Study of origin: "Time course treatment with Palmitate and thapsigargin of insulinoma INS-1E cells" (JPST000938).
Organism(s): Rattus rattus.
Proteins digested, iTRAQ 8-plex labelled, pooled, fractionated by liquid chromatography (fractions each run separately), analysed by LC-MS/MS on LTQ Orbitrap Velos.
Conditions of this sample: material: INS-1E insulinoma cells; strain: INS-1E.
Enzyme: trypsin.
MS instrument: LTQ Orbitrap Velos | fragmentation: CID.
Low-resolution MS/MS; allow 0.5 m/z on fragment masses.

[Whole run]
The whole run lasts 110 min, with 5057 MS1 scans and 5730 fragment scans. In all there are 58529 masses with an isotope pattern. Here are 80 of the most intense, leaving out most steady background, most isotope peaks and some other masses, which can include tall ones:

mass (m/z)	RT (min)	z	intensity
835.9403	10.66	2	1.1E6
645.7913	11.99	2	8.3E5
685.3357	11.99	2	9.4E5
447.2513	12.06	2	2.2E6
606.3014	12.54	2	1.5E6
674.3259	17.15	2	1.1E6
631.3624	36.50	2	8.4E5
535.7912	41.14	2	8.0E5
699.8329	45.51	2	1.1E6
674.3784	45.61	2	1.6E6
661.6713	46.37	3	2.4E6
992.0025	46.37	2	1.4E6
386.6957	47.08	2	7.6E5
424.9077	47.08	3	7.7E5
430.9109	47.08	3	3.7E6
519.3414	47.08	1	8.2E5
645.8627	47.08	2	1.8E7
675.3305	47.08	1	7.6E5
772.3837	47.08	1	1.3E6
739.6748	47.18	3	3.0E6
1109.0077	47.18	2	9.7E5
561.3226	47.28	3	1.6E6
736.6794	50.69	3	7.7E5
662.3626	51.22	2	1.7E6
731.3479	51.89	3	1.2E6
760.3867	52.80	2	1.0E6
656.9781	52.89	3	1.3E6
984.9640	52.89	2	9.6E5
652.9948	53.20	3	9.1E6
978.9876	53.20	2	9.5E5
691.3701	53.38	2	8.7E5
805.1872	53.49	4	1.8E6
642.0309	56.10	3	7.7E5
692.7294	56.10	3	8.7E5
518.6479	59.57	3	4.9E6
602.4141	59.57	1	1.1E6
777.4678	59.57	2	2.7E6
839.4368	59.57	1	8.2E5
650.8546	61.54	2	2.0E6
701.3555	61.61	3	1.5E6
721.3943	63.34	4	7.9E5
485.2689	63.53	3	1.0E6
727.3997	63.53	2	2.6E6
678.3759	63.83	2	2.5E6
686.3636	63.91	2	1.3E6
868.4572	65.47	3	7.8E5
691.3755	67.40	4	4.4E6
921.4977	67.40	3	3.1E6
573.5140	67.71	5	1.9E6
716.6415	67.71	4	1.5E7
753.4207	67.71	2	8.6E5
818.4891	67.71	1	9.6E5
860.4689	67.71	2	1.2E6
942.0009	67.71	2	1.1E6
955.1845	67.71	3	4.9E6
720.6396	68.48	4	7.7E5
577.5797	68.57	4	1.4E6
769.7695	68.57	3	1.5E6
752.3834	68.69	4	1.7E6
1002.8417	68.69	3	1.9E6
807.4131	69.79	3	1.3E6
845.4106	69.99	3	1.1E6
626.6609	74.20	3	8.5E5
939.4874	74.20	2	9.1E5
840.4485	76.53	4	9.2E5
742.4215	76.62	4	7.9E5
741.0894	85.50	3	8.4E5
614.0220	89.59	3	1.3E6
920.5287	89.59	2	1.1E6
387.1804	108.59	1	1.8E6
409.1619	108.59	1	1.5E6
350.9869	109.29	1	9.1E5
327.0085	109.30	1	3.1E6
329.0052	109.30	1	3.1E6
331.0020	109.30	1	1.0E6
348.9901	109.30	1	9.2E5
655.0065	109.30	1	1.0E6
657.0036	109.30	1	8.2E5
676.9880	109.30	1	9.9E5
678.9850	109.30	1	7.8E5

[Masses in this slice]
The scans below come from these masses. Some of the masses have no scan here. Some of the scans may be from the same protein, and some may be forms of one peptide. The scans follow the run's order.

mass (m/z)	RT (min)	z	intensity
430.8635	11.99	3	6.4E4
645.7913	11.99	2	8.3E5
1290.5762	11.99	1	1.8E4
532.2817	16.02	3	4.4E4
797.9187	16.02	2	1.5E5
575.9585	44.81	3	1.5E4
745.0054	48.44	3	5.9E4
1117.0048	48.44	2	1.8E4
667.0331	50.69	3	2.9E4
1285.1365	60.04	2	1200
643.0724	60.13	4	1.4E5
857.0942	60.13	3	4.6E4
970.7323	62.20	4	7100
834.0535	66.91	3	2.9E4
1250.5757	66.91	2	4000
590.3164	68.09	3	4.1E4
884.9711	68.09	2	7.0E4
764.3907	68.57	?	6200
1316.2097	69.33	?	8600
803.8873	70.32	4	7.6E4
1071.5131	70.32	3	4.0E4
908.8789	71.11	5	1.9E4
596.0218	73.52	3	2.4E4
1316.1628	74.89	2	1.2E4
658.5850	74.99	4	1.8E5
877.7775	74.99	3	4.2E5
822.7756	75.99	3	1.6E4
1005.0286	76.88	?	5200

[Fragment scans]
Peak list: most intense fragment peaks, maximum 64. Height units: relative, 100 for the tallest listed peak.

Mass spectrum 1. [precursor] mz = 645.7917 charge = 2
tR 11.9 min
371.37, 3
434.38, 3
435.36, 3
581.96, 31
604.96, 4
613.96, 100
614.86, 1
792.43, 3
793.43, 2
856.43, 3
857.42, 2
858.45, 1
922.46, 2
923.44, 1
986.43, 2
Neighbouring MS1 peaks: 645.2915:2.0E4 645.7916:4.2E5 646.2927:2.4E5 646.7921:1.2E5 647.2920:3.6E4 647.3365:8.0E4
Peak assignments: 856.43 (b4); 435.36 (y3); 434.38 (b1)
Rank 1: [+304.2054]-EC[+57.0215]M[+15.9949]DM[+15.9949]LR, probability 0.90
Protein: Glutaminase kidney isoform, mitochondrial (Gls, P13264, Rattus norvegicus)

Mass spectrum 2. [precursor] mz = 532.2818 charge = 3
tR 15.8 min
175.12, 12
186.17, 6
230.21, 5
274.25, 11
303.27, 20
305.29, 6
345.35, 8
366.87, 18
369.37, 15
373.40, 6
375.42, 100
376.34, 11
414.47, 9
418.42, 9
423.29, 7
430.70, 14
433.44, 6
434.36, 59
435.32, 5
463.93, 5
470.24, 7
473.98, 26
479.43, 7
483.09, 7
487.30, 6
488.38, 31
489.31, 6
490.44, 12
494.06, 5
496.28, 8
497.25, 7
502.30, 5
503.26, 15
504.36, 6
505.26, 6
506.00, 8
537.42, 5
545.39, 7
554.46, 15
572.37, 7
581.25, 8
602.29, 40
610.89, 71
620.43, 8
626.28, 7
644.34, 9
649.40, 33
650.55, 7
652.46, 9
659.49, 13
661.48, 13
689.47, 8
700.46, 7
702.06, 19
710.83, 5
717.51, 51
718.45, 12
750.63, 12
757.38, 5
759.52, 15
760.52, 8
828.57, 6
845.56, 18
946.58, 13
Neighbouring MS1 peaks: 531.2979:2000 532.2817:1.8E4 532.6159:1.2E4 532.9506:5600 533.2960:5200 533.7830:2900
Peak assignments: 375.42 (y3); 610.89 (b8 2+); 434.36 (b1); 717.51 (y6); 602.29 (y5 or b8-H2O 2+); 649.40 (b3); 488.38 (y4); 473.98 (y8 2+); 702.06 (b10-H2O 2+); 845.56 (y7); 503.26 (b2-H2O); 554.46 (b7 2+); 661.48 (b9 2+); 946.58 (y8); 175.12 (y1); 718.45 (y6 iso1); 274.25 (y2); 376.34 (y3 iso1); 652.46 (b9-H2O 2+); 414.47 (y7-H2O 2+); 700.46 (y6-NH3); 423.29 (y7 2+); 572.37 (y10-H2O 2+); 545.39 (b7-H2O 2+); 650.55 (b3 iso1); 504.36 (b2-H2O iso1); 489.31 (y4 iso1); 435.32 (b1 iso1)
Rank 1: [+304.2054]-ESQTQDNITVR, probability 0.99
Protein: Regulator of nonsense transcripts 1 (Upf1, A0A0U1RS25, Rattus norvegicus)

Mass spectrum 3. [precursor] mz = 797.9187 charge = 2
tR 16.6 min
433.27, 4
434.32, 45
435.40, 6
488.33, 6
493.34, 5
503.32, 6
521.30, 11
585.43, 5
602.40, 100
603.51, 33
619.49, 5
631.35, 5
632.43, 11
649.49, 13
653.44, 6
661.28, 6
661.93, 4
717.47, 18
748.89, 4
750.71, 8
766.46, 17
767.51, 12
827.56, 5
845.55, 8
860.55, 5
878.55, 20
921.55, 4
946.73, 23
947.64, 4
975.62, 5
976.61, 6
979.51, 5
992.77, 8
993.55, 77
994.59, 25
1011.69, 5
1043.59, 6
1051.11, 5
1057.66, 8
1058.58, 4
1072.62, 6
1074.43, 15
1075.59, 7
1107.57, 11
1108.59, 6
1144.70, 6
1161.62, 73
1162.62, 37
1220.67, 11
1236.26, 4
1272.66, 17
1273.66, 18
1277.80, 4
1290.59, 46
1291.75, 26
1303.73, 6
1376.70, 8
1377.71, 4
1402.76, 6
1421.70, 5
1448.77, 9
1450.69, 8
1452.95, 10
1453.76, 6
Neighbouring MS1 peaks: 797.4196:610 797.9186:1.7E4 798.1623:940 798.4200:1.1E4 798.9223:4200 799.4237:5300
Same neutral mass as scan 2, at another charge. The peaks in common include that scan's b1, b3, y4, y6, y7 and y8.
Peak assignments: 602.40 (y5); 993.55 (b6); 1161.62 (y10); 434.32 (b1); 1162.62 (y10 iso1); 603.51 (y5 iso1); 994.59 (b6 iso1); 946.73 (y8); 878.55 (b5); 717.47 (y6); 649.49 (b3); 1220.67 (b8); 632.43 (b3-NH3); 521.30 (b2); 1107.57 (b7); 1057.66 (y9-NH3); 845.55 (y7); 435.40 (b1 iso1); 488.33 (y4); 1108.59 (b7 iso1); 503.32 (b2-H2O); 1144.70 (y10-NH3); 1303.73 (b9-H2O); 976.61 (b6-NH3); 1402.76 (b10-H2O); 975.62 (b6-H2O); 827.56 (y7-H2O); 860.55 (b5-H2O); 585.43 (y5-NH3); 493.34 (a2); 631.35 (b3-H2O); 1058.58 (y9-NH3 iso1); 947.64 (y8 iso1)
Rank 1: [+304.2054]-ESQTQDNITVR, probability 0.99
Protein: Regulator of nonsense transcripts 1 (Upf1, A0A0U1RS25, Rattus norvegicus)

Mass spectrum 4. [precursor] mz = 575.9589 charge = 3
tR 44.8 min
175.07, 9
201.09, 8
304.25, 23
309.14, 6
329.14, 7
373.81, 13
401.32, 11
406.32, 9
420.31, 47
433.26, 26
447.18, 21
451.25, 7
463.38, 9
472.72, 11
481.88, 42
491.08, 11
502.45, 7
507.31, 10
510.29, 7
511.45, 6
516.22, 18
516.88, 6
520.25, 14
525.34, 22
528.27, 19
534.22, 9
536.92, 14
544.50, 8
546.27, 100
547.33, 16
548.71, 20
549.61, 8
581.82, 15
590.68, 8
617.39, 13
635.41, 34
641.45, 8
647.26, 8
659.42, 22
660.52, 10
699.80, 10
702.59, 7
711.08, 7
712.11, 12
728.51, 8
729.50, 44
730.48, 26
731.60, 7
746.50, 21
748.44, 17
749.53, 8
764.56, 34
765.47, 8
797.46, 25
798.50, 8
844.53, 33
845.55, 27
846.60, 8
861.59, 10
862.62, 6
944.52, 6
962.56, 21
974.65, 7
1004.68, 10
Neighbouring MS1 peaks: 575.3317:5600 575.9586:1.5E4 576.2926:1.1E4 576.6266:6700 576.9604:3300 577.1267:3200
Peak assignments: 546.27 (y4 or y9 2+); 481.88 (y8 2+); 635.41 (b4); 764.56 (b5); 433.26 (y3); 797.46 (y7-H2O); 304.25 (y2); 659.42 (y5); 525.34 (b8-H2O 2+); 962.56 (y8); 746.50 (y6); 581.82 (y10 2+ or b9-H2O 2+); 617.39 (b4-H2O); 373.81 (y6 2+); 712.11 (b11 2+); 491.08 (b7 2+); 660.52 (y5 iso1); 175.07 (y1); 406.32 (b1); 534.22 (b8 2+); 463.38 (b2); 765.47 (b5 iso1); 647.26 (b10 2+); 728.51 (y6-H2O); 641.45 (y5-H2O); 944.52 (y8-H2O)
Rank 1: [+304.2054]-TGTAEM[+15.9949]S[-18.0106]SILEER, probability 0.80; [+304.2054]-TGTAEM[+15.9949]SS[-18.0106]ILEER, probability 0.10
Protein: ATP synthase F(1) complex subunit alpha, mitochondrial (Atp5f1a, P15999, Rattus norvegicus)

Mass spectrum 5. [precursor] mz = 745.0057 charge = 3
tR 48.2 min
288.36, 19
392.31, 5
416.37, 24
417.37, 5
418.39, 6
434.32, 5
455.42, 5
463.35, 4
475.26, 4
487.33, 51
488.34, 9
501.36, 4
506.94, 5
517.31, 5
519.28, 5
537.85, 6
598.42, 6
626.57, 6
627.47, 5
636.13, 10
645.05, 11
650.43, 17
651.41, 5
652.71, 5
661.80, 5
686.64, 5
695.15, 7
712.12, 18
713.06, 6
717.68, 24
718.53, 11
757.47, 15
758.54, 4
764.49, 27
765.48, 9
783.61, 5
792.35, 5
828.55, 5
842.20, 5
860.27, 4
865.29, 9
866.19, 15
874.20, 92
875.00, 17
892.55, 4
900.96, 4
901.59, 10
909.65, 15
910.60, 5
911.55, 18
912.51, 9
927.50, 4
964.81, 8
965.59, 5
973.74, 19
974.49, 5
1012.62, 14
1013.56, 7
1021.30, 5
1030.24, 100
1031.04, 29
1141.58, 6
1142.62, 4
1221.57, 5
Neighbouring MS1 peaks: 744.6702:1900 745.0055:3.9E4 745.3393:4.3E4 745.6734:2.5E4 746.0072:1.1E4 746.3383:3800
Peak assignments: 1030.24 (b15 2+); 874.20 (b12 2+); 487.33 (y4); 764.49 (y6); 416.37 (y3); 288.36 (y2); 973.74 (b14 2+); 911.55 (y7); 650.43 (y5); 909.65 (b13 2+); 1012.62 (y8); 901.59 (a6); 765.48 (y6 iso1); 912.51 (y7 iso1); 488.34 (y4 iso1); 1013.56 (y8 iso1); 598.42 (a3); 1141.58 (y9); 626.57 (b3); 651.41 (y5 iso1); 1221.57 (b8); 828.55 (b5); 392.31 (b1); 506.94 (y8 2+); 417.37 (y3 iso1); 463.35 (b2); 1142.62 (y9 iso1)
Rank 1: [+304.2054]-SAYDSTM[+31.9898]ETM[+15.9949]NYAQIR, probability 0.90
Protein: ATP-citrate synthase (Acly, P16638, Rattus norvegicus)

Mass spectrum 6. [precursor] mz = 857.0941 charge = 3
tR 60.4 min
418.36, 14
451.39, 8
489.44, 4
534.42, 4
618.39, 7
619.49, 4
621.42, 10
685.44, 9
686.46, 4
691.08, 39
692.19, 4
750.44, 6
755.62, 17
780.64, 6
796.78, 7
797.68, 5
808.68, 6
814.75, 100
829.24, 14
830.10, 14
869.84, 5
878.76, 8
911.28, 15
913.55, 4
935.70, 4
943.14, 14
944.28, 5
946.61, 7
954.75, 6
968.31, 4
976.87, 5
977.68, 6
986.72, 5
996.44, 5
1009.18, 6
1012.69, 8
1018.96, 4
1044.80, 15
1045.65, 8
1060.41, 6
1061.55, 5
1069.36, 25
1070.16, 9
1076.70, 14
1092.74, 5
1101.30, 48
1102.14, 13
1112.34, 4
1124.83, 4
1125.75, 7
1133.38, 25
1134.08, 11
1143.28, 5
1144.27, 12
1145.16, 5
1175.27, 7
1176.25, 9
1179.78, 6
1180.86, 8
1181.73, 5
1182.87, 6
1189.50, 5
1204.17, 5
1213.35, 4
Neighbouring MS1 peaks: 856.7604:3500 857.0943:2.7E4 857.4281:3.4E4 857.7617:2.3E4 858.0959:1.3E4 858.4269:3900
Peak assignments: 691.08 (b9 2+); 755.62 (b10 2+); 418.36 (b1); 943.14 (b13 2+); 1076.70 (y15 2+); 829.24 (b11 2+); 685.44 (y3); 878.76 (b12 2+); 451.39 (y1); 946.61 (b6); 618.39 (b3); 913.55 (y5); 489.44 (b2); 686.46 (y3 iso1)
Rank 1: [+304.2054]-LAEQAERYDEM[+15.9949]VESM[+15.9949]K[+304.2054], probability 0.99
Protein: 14-3-3 protein epsilon (Ywhae, P62260, Rattus norvegicus)

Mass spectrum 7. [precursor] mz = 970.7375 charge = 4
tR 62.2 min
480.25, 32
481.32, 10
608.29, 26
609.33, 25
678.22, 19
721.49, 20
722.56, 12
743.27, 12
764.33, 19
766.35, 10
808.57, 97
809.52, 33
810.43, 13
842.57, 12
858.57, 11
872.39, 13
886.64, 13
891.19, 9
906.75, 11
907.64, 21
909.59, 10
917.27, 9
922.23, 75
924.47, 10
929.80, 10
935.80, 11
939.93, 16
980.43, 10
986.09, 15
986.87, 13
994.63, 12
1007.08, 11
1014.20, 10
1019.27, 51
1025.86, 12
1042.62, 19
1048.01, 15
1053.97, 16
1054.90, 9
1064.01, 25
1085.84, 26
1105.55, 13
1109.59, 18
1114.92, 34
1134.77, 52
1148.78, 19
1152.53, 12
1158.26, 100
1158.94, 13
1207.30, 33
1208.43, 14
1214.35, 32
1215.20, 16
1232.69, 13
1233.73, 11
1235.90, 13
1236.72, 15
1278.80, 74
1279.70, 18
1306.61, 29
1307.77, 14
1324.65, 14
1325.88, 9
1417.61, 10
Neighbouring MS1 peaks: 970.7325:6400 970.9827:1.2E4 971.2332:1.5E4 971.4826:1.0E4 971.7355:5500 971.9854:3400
Peak assignments: 808.57 (y7); 922.23 (b14 2+ or b7); 1278.80 (b21 2+); 1019.27 (y20 2+); 809.52 (y7 iso1); 480.25 (y4); 1214.35 (b20 2+); 1306.61 (y13-H2O); 608.29 (y5); 1064.01 (b17 2+); 907.64 (y8); 721.49 (y6); 678.22 (b8 2+); 1148.78 (b19-H2O 2+); 764.33 (b5); 1109.59 (y10); 1324.65 (y13); 1307.77 (y13-H2O iso1); 886.64 (b13 2+); 994.63 (y9); 722.56 (y6 iso1); 481.32 (y4 iso1)
Rank 1: [+304.2054]-GPGM[+15.9949]TGTK[+304.2054]GDTSGAGPETSLEGGTDSVSLQAFSR, probability 0.90
Protein: RNA-binding protein 10 (Rbm10, P70501, Rattus norvegicus)

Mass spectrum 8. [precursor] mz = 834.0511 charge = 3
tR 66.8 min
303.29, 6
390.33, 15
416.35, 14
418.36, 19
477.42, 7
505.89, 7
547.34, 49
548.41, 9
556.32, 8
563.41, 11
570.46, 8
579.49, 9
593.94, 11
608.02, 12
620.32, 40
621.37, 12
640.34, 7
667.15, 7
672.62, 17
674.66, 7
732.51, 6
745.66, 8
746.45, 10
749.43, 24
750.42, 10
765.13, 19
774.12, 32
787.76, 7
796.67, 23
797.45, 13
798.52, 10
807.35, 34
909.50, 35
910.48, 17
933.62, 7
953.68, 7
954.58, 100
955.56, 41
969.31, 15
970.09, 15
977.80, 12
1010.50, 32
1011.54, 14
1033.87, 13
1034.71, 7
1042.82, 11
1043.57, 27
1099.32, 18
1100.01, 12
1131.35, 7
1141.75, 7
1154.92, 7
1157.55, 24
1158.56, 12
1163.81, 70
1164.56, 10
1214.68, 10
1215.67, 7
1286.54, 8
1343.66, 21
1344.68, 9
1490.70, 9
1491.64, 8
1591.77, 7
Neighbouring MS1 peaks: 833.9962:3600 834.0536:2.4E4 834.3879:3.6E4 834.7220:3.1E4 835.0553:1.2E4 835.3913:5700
Peak assignments: 954.58 (b5); 1163.81 (b16 2+); 547.34 (b2); 955.56 (b5 iso1); 620.32 (y5); 909.50 (y7); 807.35 (b4); 774.12 (y12 2+); 1010.50 (y8); 1157.55 (y9); 749.43 (y6); 796.67 (b10 2+); 1343.66 (b8); 418.36 (b1); 765.13 (y12-H2O 2+); 672.62 (b8 2+); 910.48 (y7 iso1); 390.33 (a1); 416.35 (y3); 1011.54 (y8 iso1); 977.80 (y15 2+); 1158.56 (y9 iso1); 621.37 (y5 iso1); 608.02 (b7 2+); 563.41 (y4); 1042.82 (b14 2+); 1214.68 (b7); 750.42 (y6 iso1); 579.49 (y9 2+); 548.41 (b2 iso1); 1344.68 (b8 iso1); 1490.70 (b9); 570.46 (y9-H2O 2+); 1286.54 (y10); 1491.64 (b9 iso1); 1591.77 (b10); 1215.67 (b7 iso1); 505.89 (y8 2+); 303.29 (y2); 732.51 (y6-NH3)
Rank 1: [+304.2054]-IEPYM[+15.9949]PYEFTC[+57.0215]EGM[+15.9949]LQR, probability 0.99
Protein: Alpha-1,6-mannosylglycoprotein 6-beta-N-acetylglucosaminyltransferase A (Mgat5, Q08834, Rattus norvegicus)

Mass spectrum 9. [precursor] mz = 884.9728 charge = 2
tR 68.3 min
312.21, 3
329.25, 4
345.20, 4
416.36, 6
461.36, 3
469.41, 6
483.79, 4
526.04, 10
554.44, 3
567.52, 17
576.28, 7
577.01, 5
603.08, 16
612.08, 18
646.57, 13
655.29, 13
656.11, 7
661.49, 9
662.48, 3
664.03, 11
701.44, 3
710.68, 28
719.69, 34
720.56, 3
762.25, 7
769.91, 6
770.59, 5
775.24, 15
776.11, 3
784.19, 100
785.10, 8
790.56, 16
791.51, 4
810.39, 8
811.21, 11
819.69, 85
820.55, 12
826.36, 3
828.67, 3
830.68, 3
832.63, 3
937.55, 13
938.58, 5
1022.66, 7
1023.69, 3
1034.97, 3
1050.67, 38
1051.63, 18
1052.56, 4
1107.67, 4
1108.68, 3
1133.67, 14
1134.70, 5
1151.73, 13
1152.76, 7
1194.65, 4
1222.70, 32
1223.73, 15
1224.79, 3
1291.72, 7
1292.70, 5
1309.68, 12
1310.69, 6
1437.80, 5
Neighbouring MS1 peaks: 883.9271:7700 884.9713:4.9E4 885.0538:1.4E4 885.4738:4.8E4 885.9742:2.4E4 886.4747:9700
Peak assignments: 784.19 (b11 2+); 819.69 (b12 2+); 1050.67 (b6); 719.69 (b10 2+); 1222.70 (b8); 612.08 (b8 2+); 1051.63 (b6 iso1); 567.52 (b7-H2O 2+); 790.56 (b4); 603.08 (b8-H2O 2+); 1223.73 (b8 iso1); 1133.67 (b7-H2O); 937.55 (b5); 1151.73 (b7); 1309.68 (b9); 526.04 (b6 2+); 661.49 (b3); 1152.76 (b7 iso1); 1022.66 (a6); 1310.69 (b9 iso1); 938.58 (b5 iso1); 1437.80 (b10); 791.51 (b4 iso1); 461.36 (b1); 832.63 (y8); 662.48 (b3 iso1); 701.44 (y7-H2O)
Rank 1: [+304.2054]-RAEEFLTASQEAL, probability 0.99
Protein: Serine/threonine-protein phosphatase 2A 56 kDa regulatory subunit (Ppp2r5d, A0A8I6A6K6, Rattus norvegicus)

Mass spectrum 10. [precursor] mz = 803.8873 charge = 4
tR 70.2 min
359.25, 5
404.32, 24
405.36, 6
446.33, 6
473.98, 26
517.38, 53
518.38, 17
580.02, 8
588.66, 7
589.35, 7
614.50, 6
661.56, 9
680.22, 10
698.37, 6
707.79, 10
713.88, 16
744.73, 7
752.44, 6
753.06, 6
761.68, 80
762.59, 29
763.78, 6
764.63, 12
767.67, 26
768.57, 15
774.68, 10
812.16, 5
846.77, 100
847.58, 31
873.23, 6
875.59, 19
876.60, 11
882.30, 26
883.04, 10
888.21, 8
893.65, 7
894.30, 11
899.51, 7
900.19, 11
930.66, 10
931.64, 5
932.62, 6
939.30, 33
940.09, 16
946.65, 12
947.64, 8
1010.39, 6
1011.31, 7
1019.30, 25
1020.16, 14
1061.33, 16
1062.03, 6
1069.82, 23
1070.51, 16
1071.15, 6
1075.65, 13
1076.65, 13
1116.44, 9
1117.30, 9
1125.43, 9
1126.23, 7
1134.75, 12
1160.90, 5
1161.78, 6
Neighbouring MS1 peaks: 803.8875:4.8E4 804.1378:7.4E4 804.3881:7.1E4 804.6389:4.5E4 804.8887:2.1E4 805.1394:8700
Peak assignments: 846.77 (y15 2+); 761.68 (b4 or b11 2+); 517.38 (b2); 939.30 (y17 2+); 767.67 (y13 2+); 882.30 (y16 2+); 1019.30 (y18 2+); 404.32 (b1); 1069.82 (y19 2+); 875.59 (b5); 518.38 (b2 iso1); 1075.65 (b7); 946.65 (b6 or b15 2+); 876.60 (b5 iso1); 661.56 (y11 2+); 932.62 (y8); 446.33 (y4); 614.50 (b3); 698.37 (y6); 405.36 (b1 iso1)
Rank 1: [+304.2054]-VLPFNAETC[+57.0215]NATGPDLEFSM[+15.9949]HDGTIR, probability 0.99
Protein: WD repeat domain 47 (Wdr47, G3V9M3, Rattus norvegicus)

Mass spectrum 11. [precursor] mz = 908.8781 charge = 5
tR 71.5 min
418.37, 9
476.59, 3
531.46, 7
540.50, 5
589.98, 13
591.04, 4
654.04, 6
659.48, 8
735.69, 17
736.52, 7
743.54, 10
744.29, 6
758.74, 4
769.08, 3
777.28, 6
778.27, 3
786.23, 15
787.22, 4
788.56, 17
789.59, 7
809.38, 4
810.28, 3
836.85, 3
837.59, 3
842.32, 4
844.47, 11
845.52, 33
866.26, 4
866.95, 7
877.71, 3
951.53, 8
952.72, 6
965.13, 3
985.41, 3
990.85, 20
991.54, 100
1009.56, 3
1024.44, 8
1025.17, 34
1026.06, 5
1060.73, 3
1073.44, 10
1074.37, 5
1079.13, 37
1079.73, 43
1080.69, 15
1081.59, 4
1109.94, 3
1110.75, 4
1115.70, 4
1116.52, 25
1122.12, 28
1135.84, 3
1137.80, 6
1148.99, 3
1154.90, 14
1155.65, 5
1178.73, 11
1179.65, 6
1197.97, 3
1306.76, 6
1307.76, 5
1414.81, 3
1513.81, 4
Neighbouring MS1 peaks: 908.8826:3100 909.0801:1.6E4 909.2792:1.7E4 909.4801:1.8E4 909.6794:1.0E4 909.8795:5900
Peak assignments: 1079.73 (b6); 1079.13 (y24 3+); 990.85 (y22 3+); 788.56 (b4); 735.69 (b9 2+); 786.23 (b10 2+); 1080.69 (b6 iso1); 1154.90 (y26 3+); 589.98 (b7 2+); 1178.73 (b7); 418.37 (b1); 659.48 (b3); 951.53 (b5); 531.46 (b2); 789.59 (b4 iso1); 1137.80 (y15 2+); 1306.76 (b8); 1179.65 (b7 iso1); 952.72 (b5 iso1); 1307.76 (b8 iso1)
Rank 1: [+304.2054]-ILQEYQVQYTPQGDSD[-18.0106]DGK[+304.2054]ENQTVHK[+304.2054]NLDGLL, probability 0.05; [+304.2054]-ILQEYQVQYTPQGDSDD[-18.0106]GK[+304.2054]ENQTVHK[+304.2054]NLDGLL, probability 0.05; [+304.2054]-ILQEYQVQYTPQGD[-18.0106]SDDGK[+304.2054]ENQTVHK[+304.2054]NLDGLL, probability 0.05; [+304.2054]-ILQEYQVQYT[-18.0106]PQGDSDDGK[+304.2054]ENQTVHK[+304.2054]NLDGLL, probability 0.05
Protein: Glutaminase kidney isoform, mitochondrial (Gls, P13264, Rattus norvegicus), if the peptide is right

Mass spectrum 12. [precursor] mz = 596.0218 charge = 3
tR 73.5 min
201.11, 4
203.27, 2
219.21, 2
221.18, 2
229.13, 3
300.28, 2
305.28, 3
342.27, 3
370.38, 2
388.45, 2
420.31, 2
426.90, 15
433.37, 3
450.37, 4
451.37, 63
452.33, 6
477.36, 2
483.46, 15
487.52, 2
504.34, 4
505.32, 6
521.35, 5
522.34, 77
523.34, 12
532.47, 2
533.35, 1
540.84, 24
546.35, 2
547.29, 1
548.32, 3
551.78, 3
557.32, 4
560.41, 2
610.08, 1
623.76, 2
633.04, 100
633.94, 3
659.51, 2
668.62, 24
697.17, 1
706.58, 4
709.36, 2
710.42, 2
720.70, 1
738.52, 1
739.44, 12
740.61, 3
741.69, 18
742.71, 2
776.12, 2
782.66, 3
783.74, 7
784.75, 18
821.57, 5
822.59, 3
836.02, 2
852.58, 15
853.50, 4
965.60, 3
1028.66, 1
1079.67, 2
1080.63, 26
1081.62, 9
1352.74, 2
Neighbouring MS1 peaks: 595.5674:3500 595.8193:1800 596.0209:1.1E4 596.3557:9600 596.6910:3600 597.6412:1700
Peak assignments: 633.04 (b9 2+); 522.34 (y2); 451.37 (y1); 1080.63 (b7); 540.84 (b7 2+); 668.62 (b10 2+); 852.58 (b5); 426.90 (b5 2+); 483.46 (b6 2+); 739.44 (b4); 523.34 (y2 iso1); 1081.62 (b7 iso1); 452.33 (y1 iso1); 505.32 (y2-NH3); 821.57 (y5); 706.58 (y4); 504.34 (y2-H2O); 853.50 (b5 iso1); 548.32 (a3); 965.60 (b6); 740.61 (b4 iso1); 822.59 (y5 iso1); 433.37 (y1-H2O); 477.36 (b2); 420.31 (b1)
Rank 1: [+304.2054]-DGVYILDLAAK[+304.2054], probability 0.99
Protein: ATP-citrate synthase (Acly, P16638, Rattus norvegicus)

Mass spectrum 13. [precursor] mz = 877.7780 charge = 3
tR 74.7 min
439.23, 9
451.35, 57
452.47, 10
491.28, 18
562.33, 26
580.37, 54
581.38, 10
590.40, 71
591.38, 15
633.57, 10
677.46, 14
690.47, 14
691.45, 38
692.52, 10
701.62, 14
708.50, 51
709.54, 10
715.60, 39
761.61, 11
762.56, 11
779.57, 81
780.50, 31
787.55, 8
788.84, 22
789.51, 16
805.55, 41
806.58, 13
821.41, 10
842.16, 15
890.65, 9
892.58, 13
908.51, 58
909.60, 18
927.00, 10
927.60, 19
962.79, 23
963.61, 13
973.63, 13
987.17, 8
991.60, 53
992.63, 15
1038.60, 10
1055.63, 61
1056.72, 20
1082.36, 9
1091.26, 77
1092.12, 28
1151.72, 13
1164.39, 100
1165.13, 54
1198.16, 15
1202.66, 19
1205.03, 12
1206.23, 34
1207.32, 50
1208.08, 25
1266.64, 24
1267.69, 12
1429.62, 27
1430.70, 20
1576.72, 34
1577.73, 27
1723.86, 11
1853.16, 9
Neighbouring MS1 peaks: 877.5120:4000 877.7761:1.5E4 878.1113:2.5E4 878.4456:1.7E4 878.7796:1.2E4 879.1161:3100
Peak assignments: 779.57 (y4); 1091.26 (b16 2+); 590.40 (b3); 1055.63 (y6); 908.51 (y5); 451.35 (y1); 580.37 (y2); 991.60 (b7); 708.50 (y3); 805.55 (b5); 715.60 (b10 2+); 691.45 (y3-NH3); 1576.72 (b11); 780.50 (y4 iso1); 1429.62 (b10); 1577.73 (b11 iso1); 562.33 (y2-H2O or a3); 1266.64 (b9); 962.79 (b14 2+); 788.84 (b11 2+); 1056.72 (y6 iso1); 1430.70 (b10 iso1); 1202.66 (y7); 491.28 (b2); 909.60 (y5 iso1); 591.38 (b3 iso1); 992.63 (b7 iso1); 690.47 (y3-H2O); 677.46 (b4); 973.63 (b7-H2O); 1151.72 (b8); 806.58 (b5 iso1); 892.58 (b6); 1267.69 (b9 iso1); 1723.86 (b12); 709.54 (y3 iso1); 1038.60 (y6-NH3); 581.38 (y2 iso1); 927.00 (b13 2+); 692.52 (y3-NH3 iso1); 452.47 (y1 iso1); 787.55 (b5-H2O)
Rank 1: [+304.2054]-SVVSQSVC[+57.0215]DYFFEAQEK[+304.2054], probability 0.99
Protein: AP-3 complex subunit mu-1 (Ap3m1, P53676, Rattus norvegicus)

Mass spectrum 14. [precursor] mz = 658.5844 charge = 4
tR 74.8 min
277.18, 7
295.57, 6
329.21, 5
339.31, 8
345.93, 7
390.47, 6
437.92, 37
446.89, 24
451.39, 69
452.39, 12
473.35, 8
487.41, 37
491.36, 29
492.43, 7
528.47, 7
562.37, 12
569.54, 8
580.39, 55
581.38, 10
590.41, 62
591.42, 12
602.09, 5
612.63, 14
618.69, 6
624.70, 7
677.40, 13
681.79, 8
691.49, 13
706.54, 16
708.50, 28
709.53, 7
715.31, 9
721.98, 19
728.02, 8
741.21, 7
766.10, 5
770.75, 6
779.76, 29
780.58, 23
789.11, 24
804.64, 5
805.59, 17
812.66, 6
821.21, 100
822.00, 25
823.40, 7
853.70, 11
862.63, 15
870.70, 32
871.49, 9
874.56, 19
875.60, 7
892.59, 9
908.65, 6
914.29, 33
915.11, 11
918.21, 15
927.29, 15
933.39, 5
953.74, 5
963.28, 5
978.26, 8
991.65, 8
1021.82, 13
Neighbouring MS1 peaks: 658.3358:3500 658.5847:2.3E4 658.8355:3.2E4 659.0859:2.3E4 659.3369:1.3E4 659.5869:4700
The same neutral mass as scan 13, at another charge and at about the same time. Shared peaks include that scan's b7, b10 2+, b11 2+, b13 2+, y1, y2, y3 and y5.
Peak assignments: 821.21 (y10 2+); 451.39 (y1); 590.41 (b3); 580.39 (y2); 914.29 (y12 2+); 870.70 (y11 2+); 491.36 (b2); 708.50 (y3); 789.11 (b11 2+); 874.56 (b6-H2O); 805.59 (b5); 706.54 (b10-H2O 2+); 927.29 (b13 2+); 862.63 (b12 2+); 918.21 (b13-H2O 2+); 1021.82 (y14 2+); 677.40 (b4); 691.49 (y3-NH3); 562.37 (y2-H2O or a3); 452.39 (y1 iso1); 591.42 (b3 iso1); 853.70 (b12-H2O 2+); 581.38 (y2 iso1); 892.59 (b6); 715.31 (b10 2+); 991.65 (b7); 473.35 (b2-H2O); 978.26 (y13 2+); 709.53 (y3 iso1); 492.43 (b2 iso1); 741.21 (y9 2+); 528.47 (y6 2+); 908.65 (y5); 390.47 (y4 2+)
Rank 1: [+304.2054]-SVVSQSVC[+57.0215]DYFFEAQEK[+304.2054], probability 0.99
Protein: AP-3 complex subunit mu-1 (Ap3m1, P53676, Rattus norvegicus)

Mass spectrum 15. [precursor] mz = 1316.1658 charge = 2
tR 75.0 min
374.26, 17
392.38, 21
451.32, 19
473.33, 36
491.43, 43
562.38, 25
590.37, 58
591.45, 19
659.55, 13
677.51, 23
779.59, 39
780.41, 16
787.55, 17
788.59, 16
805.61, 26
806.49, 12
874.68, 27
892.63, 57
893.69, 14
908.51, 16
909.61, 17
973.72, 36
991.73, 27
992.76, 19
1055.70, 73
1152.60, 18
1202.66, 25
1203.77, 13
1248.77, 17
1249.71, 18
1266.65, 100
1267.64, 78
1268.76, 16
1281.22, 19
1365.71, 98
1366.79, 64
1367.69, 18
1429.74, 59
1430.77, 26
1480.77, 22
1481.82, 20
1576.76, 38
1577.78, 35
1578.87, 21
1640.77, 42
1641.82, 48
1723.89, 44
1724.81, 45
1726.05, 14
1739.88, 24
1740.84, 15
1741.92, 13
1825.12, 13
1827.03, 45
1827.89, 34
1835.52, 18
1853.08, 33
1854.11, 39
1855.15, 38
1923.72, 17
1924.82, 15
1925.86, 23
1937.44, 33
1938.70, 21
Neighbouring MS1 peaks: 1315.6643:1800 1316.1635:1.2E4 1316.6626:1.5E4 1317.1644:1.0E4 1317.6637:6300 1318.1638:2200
Same neutral mass as scan 13, at another charge and at about the same time. Shared peaks include scan 13's b10, b11, b12, y1, y4, y5, y6 and y7.
Peak assignments: 1266.65 (b9); 1365.71 (y8); 1267.64 (b9 iso1); 1055.70 (y6); 1366.79 (y8 iso1); 1429.74 (b10); 590.37 (b3); 892.63 (b6); 1641.82 (y10 iso1); 1724.81 (b12 iso1); 1827.03 (y12); 1723.89 (b12); 491.43 (b2); 1640.77 (y10); 779.59 (y4); 1854.11 (b13 iso1); 1576.76 (b11); 473.33 (b2-H2O); 973.72 (b7-H2O); 1577.78 (b11 iso1); 1827.89 (y12 iso1); 1853.08 (b13); 991.73 (b7); 874.68 (b6-H2O); 1430.77 (b10 iso1); 805.61 (b5); 562.38 (a3 or y2-H2O); 1202.66 (y7); 1739.88 (y11); 677.51 (b4); 1480.77 (y9); 392.38 (b1); 1481.82 (y9 iso1); 992.76 (b7 iso1); 591.45 (b3 iso1); 451.32 (y1); 1249.71 (b9-NH3); 787.55 (b5-H2O); 1248.77 (b9-H2O); 780.41 (y4 iso1); 908.51 (y5); 1740.84 (y11 iso1); 893.69 (b6 iso1); 1203.77 (y7 iso1); 659.55 (b4-H2O); 806.49 (b5 iso1)
Rank 1: [+304.2054]-SVVSQSVC[+57.0215]DYFFEAQEK[+304.2054], probability 0.99
Protein: AP-3 complex subunit mu-1 (Ap3m1, P53676, Rattus norvegicus)

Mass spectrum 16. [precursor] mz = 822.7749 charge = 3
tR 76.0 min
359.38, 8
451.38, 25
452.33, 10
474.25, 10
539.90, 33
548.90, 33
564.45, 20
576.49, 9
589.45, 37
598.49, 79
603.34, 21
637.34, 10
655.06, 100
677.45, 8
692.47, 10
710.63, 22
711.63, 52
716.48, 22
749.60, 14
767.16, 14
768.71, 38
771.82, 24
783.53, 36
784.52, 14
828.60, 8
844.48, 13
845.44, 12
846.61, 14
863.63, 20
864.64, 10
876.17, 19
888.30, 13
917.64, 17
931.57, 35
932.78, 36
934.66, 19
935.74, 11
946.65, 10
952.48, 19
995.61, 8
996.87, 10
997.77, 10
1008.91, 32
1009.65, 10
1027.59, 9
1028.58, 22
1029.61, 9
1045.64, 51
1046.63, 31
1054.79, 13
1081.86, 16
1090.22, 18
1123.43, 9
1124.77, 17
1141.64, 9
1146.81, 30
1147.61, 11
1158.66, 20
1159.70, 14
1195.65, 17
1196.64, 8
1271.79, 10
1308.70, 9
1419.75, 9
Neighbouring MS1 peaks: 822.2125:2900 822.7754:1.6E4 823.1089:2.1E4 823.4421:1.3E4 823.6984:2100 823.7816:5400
Peak assignments: 655.06 (b8 2+); 598.49 (b7 2+); 711.63 (b9 2+); 1045.64 (y9); 768.71 (b10 2+); 932.78 (b13 2+); 931.57 (y8); 548.90 (b6 2+); 1046.63 (y9 iso1); 1146.81 (b17 2+); 1028.58 (y9-NH3); 716.48 (y6); 603.34 (y5); 1158.66 (y10); 876.17 (b12 2+); 1090.22 (b16 2+); 1195.65 (b7); 1159.70 (y10 iso1); 1054.79 (b15 2+); 844.48 (y7); 1271.79 (y11); 474.25 (y4); 1141.64 (y10-NH3); 1308.70 (b8); 1027.59 (y9-H2O); 1029.61 (y9-NH3 iso1); 359.38 (y3); 995.61 (b5); 1196.64 (b7 iso1)
Rank 1: [+304.2054]-RFEEETVLLNSQLEDAIR, probability 0.99
Protein: BICD cargo adaptor 1 (Bicd1, A0A8I5ZKI9, Rattus norvegicus)

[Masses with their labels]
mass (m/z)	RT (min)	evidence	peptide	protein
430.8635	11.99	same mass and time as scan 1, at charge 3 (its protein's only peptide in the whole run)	[+304.2054]-EC[+57.0215]M[+15.9949]DM[+15.9949]LR	Gls (rests on one peptide)
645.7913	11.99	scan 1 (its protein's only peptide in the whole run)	[+304.2054]-EC[+57.0215]M[+15.9949]DM[+15.9949]LR	Gls (rests on one peptide)
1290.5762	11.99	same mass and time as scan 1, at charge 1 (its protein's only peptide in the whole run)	[+304.2054]-EC[+57.0215]M[+15.9949]DM[+15.9949]LR	Gls (rests on one peptide)
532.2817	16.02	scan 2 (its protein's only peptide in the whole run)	[+304.2054]-ESQTQDNITVR	Upf1 (rests on one peptide)
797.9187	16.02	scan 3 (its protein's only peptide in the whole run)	[+304.2054]-ESQTQDNITVR	Upf1 (rests on one peptide)
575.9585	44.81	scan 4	[+304.2054]-TGTAEM[+15.9949]S[-18.0106]SILEER (site uncertain)	Atp5f1a
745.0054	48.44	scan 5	[+304.2054]-SAYDSTM[+31.9898]ETM[+15.9949]NYAQIR	Acly
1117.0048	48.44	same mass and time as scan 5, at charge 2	[+304.2054]-SAYDSTM[+31.9898]ETM[+15.9949]NYAQIR	Acly
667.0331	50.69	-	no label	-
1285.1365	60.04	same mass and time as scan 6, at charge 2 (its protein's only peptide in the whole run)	[+304.2054]-LAEQAERYDEM[+15.9949]VESM[+15.9949]K[+304.2054]	Ywhae (rests on one peptide)
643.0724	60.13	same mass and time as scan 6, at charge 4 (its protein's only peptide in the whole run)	[+304.2054]-LAEQAERYDEM[+15.9949]VESM[+15.9949]K[+304.2054]	Ywhae (rests on one peptide)
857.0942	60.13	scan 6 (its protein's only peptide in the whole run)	[+304.2054]-LAEQAERYDEM[+15.9949]VESM[+15.9949]K[+304.2054]	Ywhae (rests on one peptide)
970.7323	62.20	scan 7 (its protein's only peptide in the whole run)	[+304.2054]-GPGM[+15.9949]TGTK[+304.2054]GDTSGAGPETSLEGGTDSVSLQAFSR	Rbm10 (rests on one peptide)
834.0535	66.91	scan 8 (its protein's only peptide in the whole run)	[+304.2054]-IEPYM[+15.9949]PYEFTC[+57.0215]EGM[+15.9949]LQR	Mgat5 (rests on one peptide)
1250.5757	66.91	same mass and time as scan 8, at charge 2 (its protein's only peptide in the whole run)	[+304.2054]-IEPYM[+15.9949]PYEFTC[+57.0215]EGM[+15.9949]LQR	Mgat5 (rests on one peptide)
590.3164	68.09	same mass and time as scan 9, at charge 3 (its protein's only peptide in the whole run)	[+304.2054]-RAEEFLTASQEAL	Ppp2r5d (rests on one peptide)
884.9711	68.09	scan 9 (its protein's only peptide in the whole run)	[+304.2054]-RAEEFLTASQEAL	Ppp2r5d (rests on one peptide)
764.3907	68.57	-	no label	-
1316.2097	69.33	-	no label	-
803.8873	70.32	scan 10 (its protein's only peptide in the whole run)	[+304.2054]-VLPFNAETC[+57.0215]NATGPDLEFSM[+15.9949]HDGTIR	Wdr47 (rests on one peptide)
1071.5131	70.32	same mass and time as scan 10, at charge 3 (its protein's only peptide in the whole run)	[+304.2054]-VLPFNAETC[+57.0215]NATGPDLEFSM[+15.9949]HDGTIR	Wdr47 (rests on one peptide)
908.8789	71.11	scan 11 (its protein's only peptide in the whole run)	[+304.2054]-ILQEYQVQYTPQGDSD[-18.0106]DGK[+304.2054]ENQTVHK[+304.2054]NLDGLL (only a guess)	Gls, if the peptide is right (rests on one peptide)
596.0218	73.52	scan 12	[+304.2054]-DGVYILDLAAK[+304.2054]	Acly
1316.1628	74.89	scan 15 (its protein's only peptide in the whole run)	[+304.2054]-SVVSQSVC[+57.0215]DYFFEAQEK[+304.2054]	Ap3m1 (rests on one peptide)
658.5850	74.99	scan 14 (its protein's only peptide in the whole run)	[+304.2054]-SVVSQSVC[+57.0215]DYFFEAQEK[+304.2054]	Ap3m1 (rests on one peptide)
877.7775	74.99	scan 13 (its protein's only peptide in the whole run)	[+304.2054]-SVVSQSVC[+57.0215]DYFFEAQEK[+304.2054]	Ap3m1 (rests on one peptide)
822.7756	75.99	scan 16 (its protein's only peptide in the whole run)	[+304.2054]-RFEEETVLLNSQLEDAIR	Bicd1 (rests on one peptide)
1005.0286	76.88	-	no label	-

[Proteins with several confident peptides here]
- Scans 5 and 12: 2 peptides of ATP-citrate synthase (Acly, P16638, Rattus norvegicus). These scans cover residues 210-220 and 576-591 of its 1100 residues.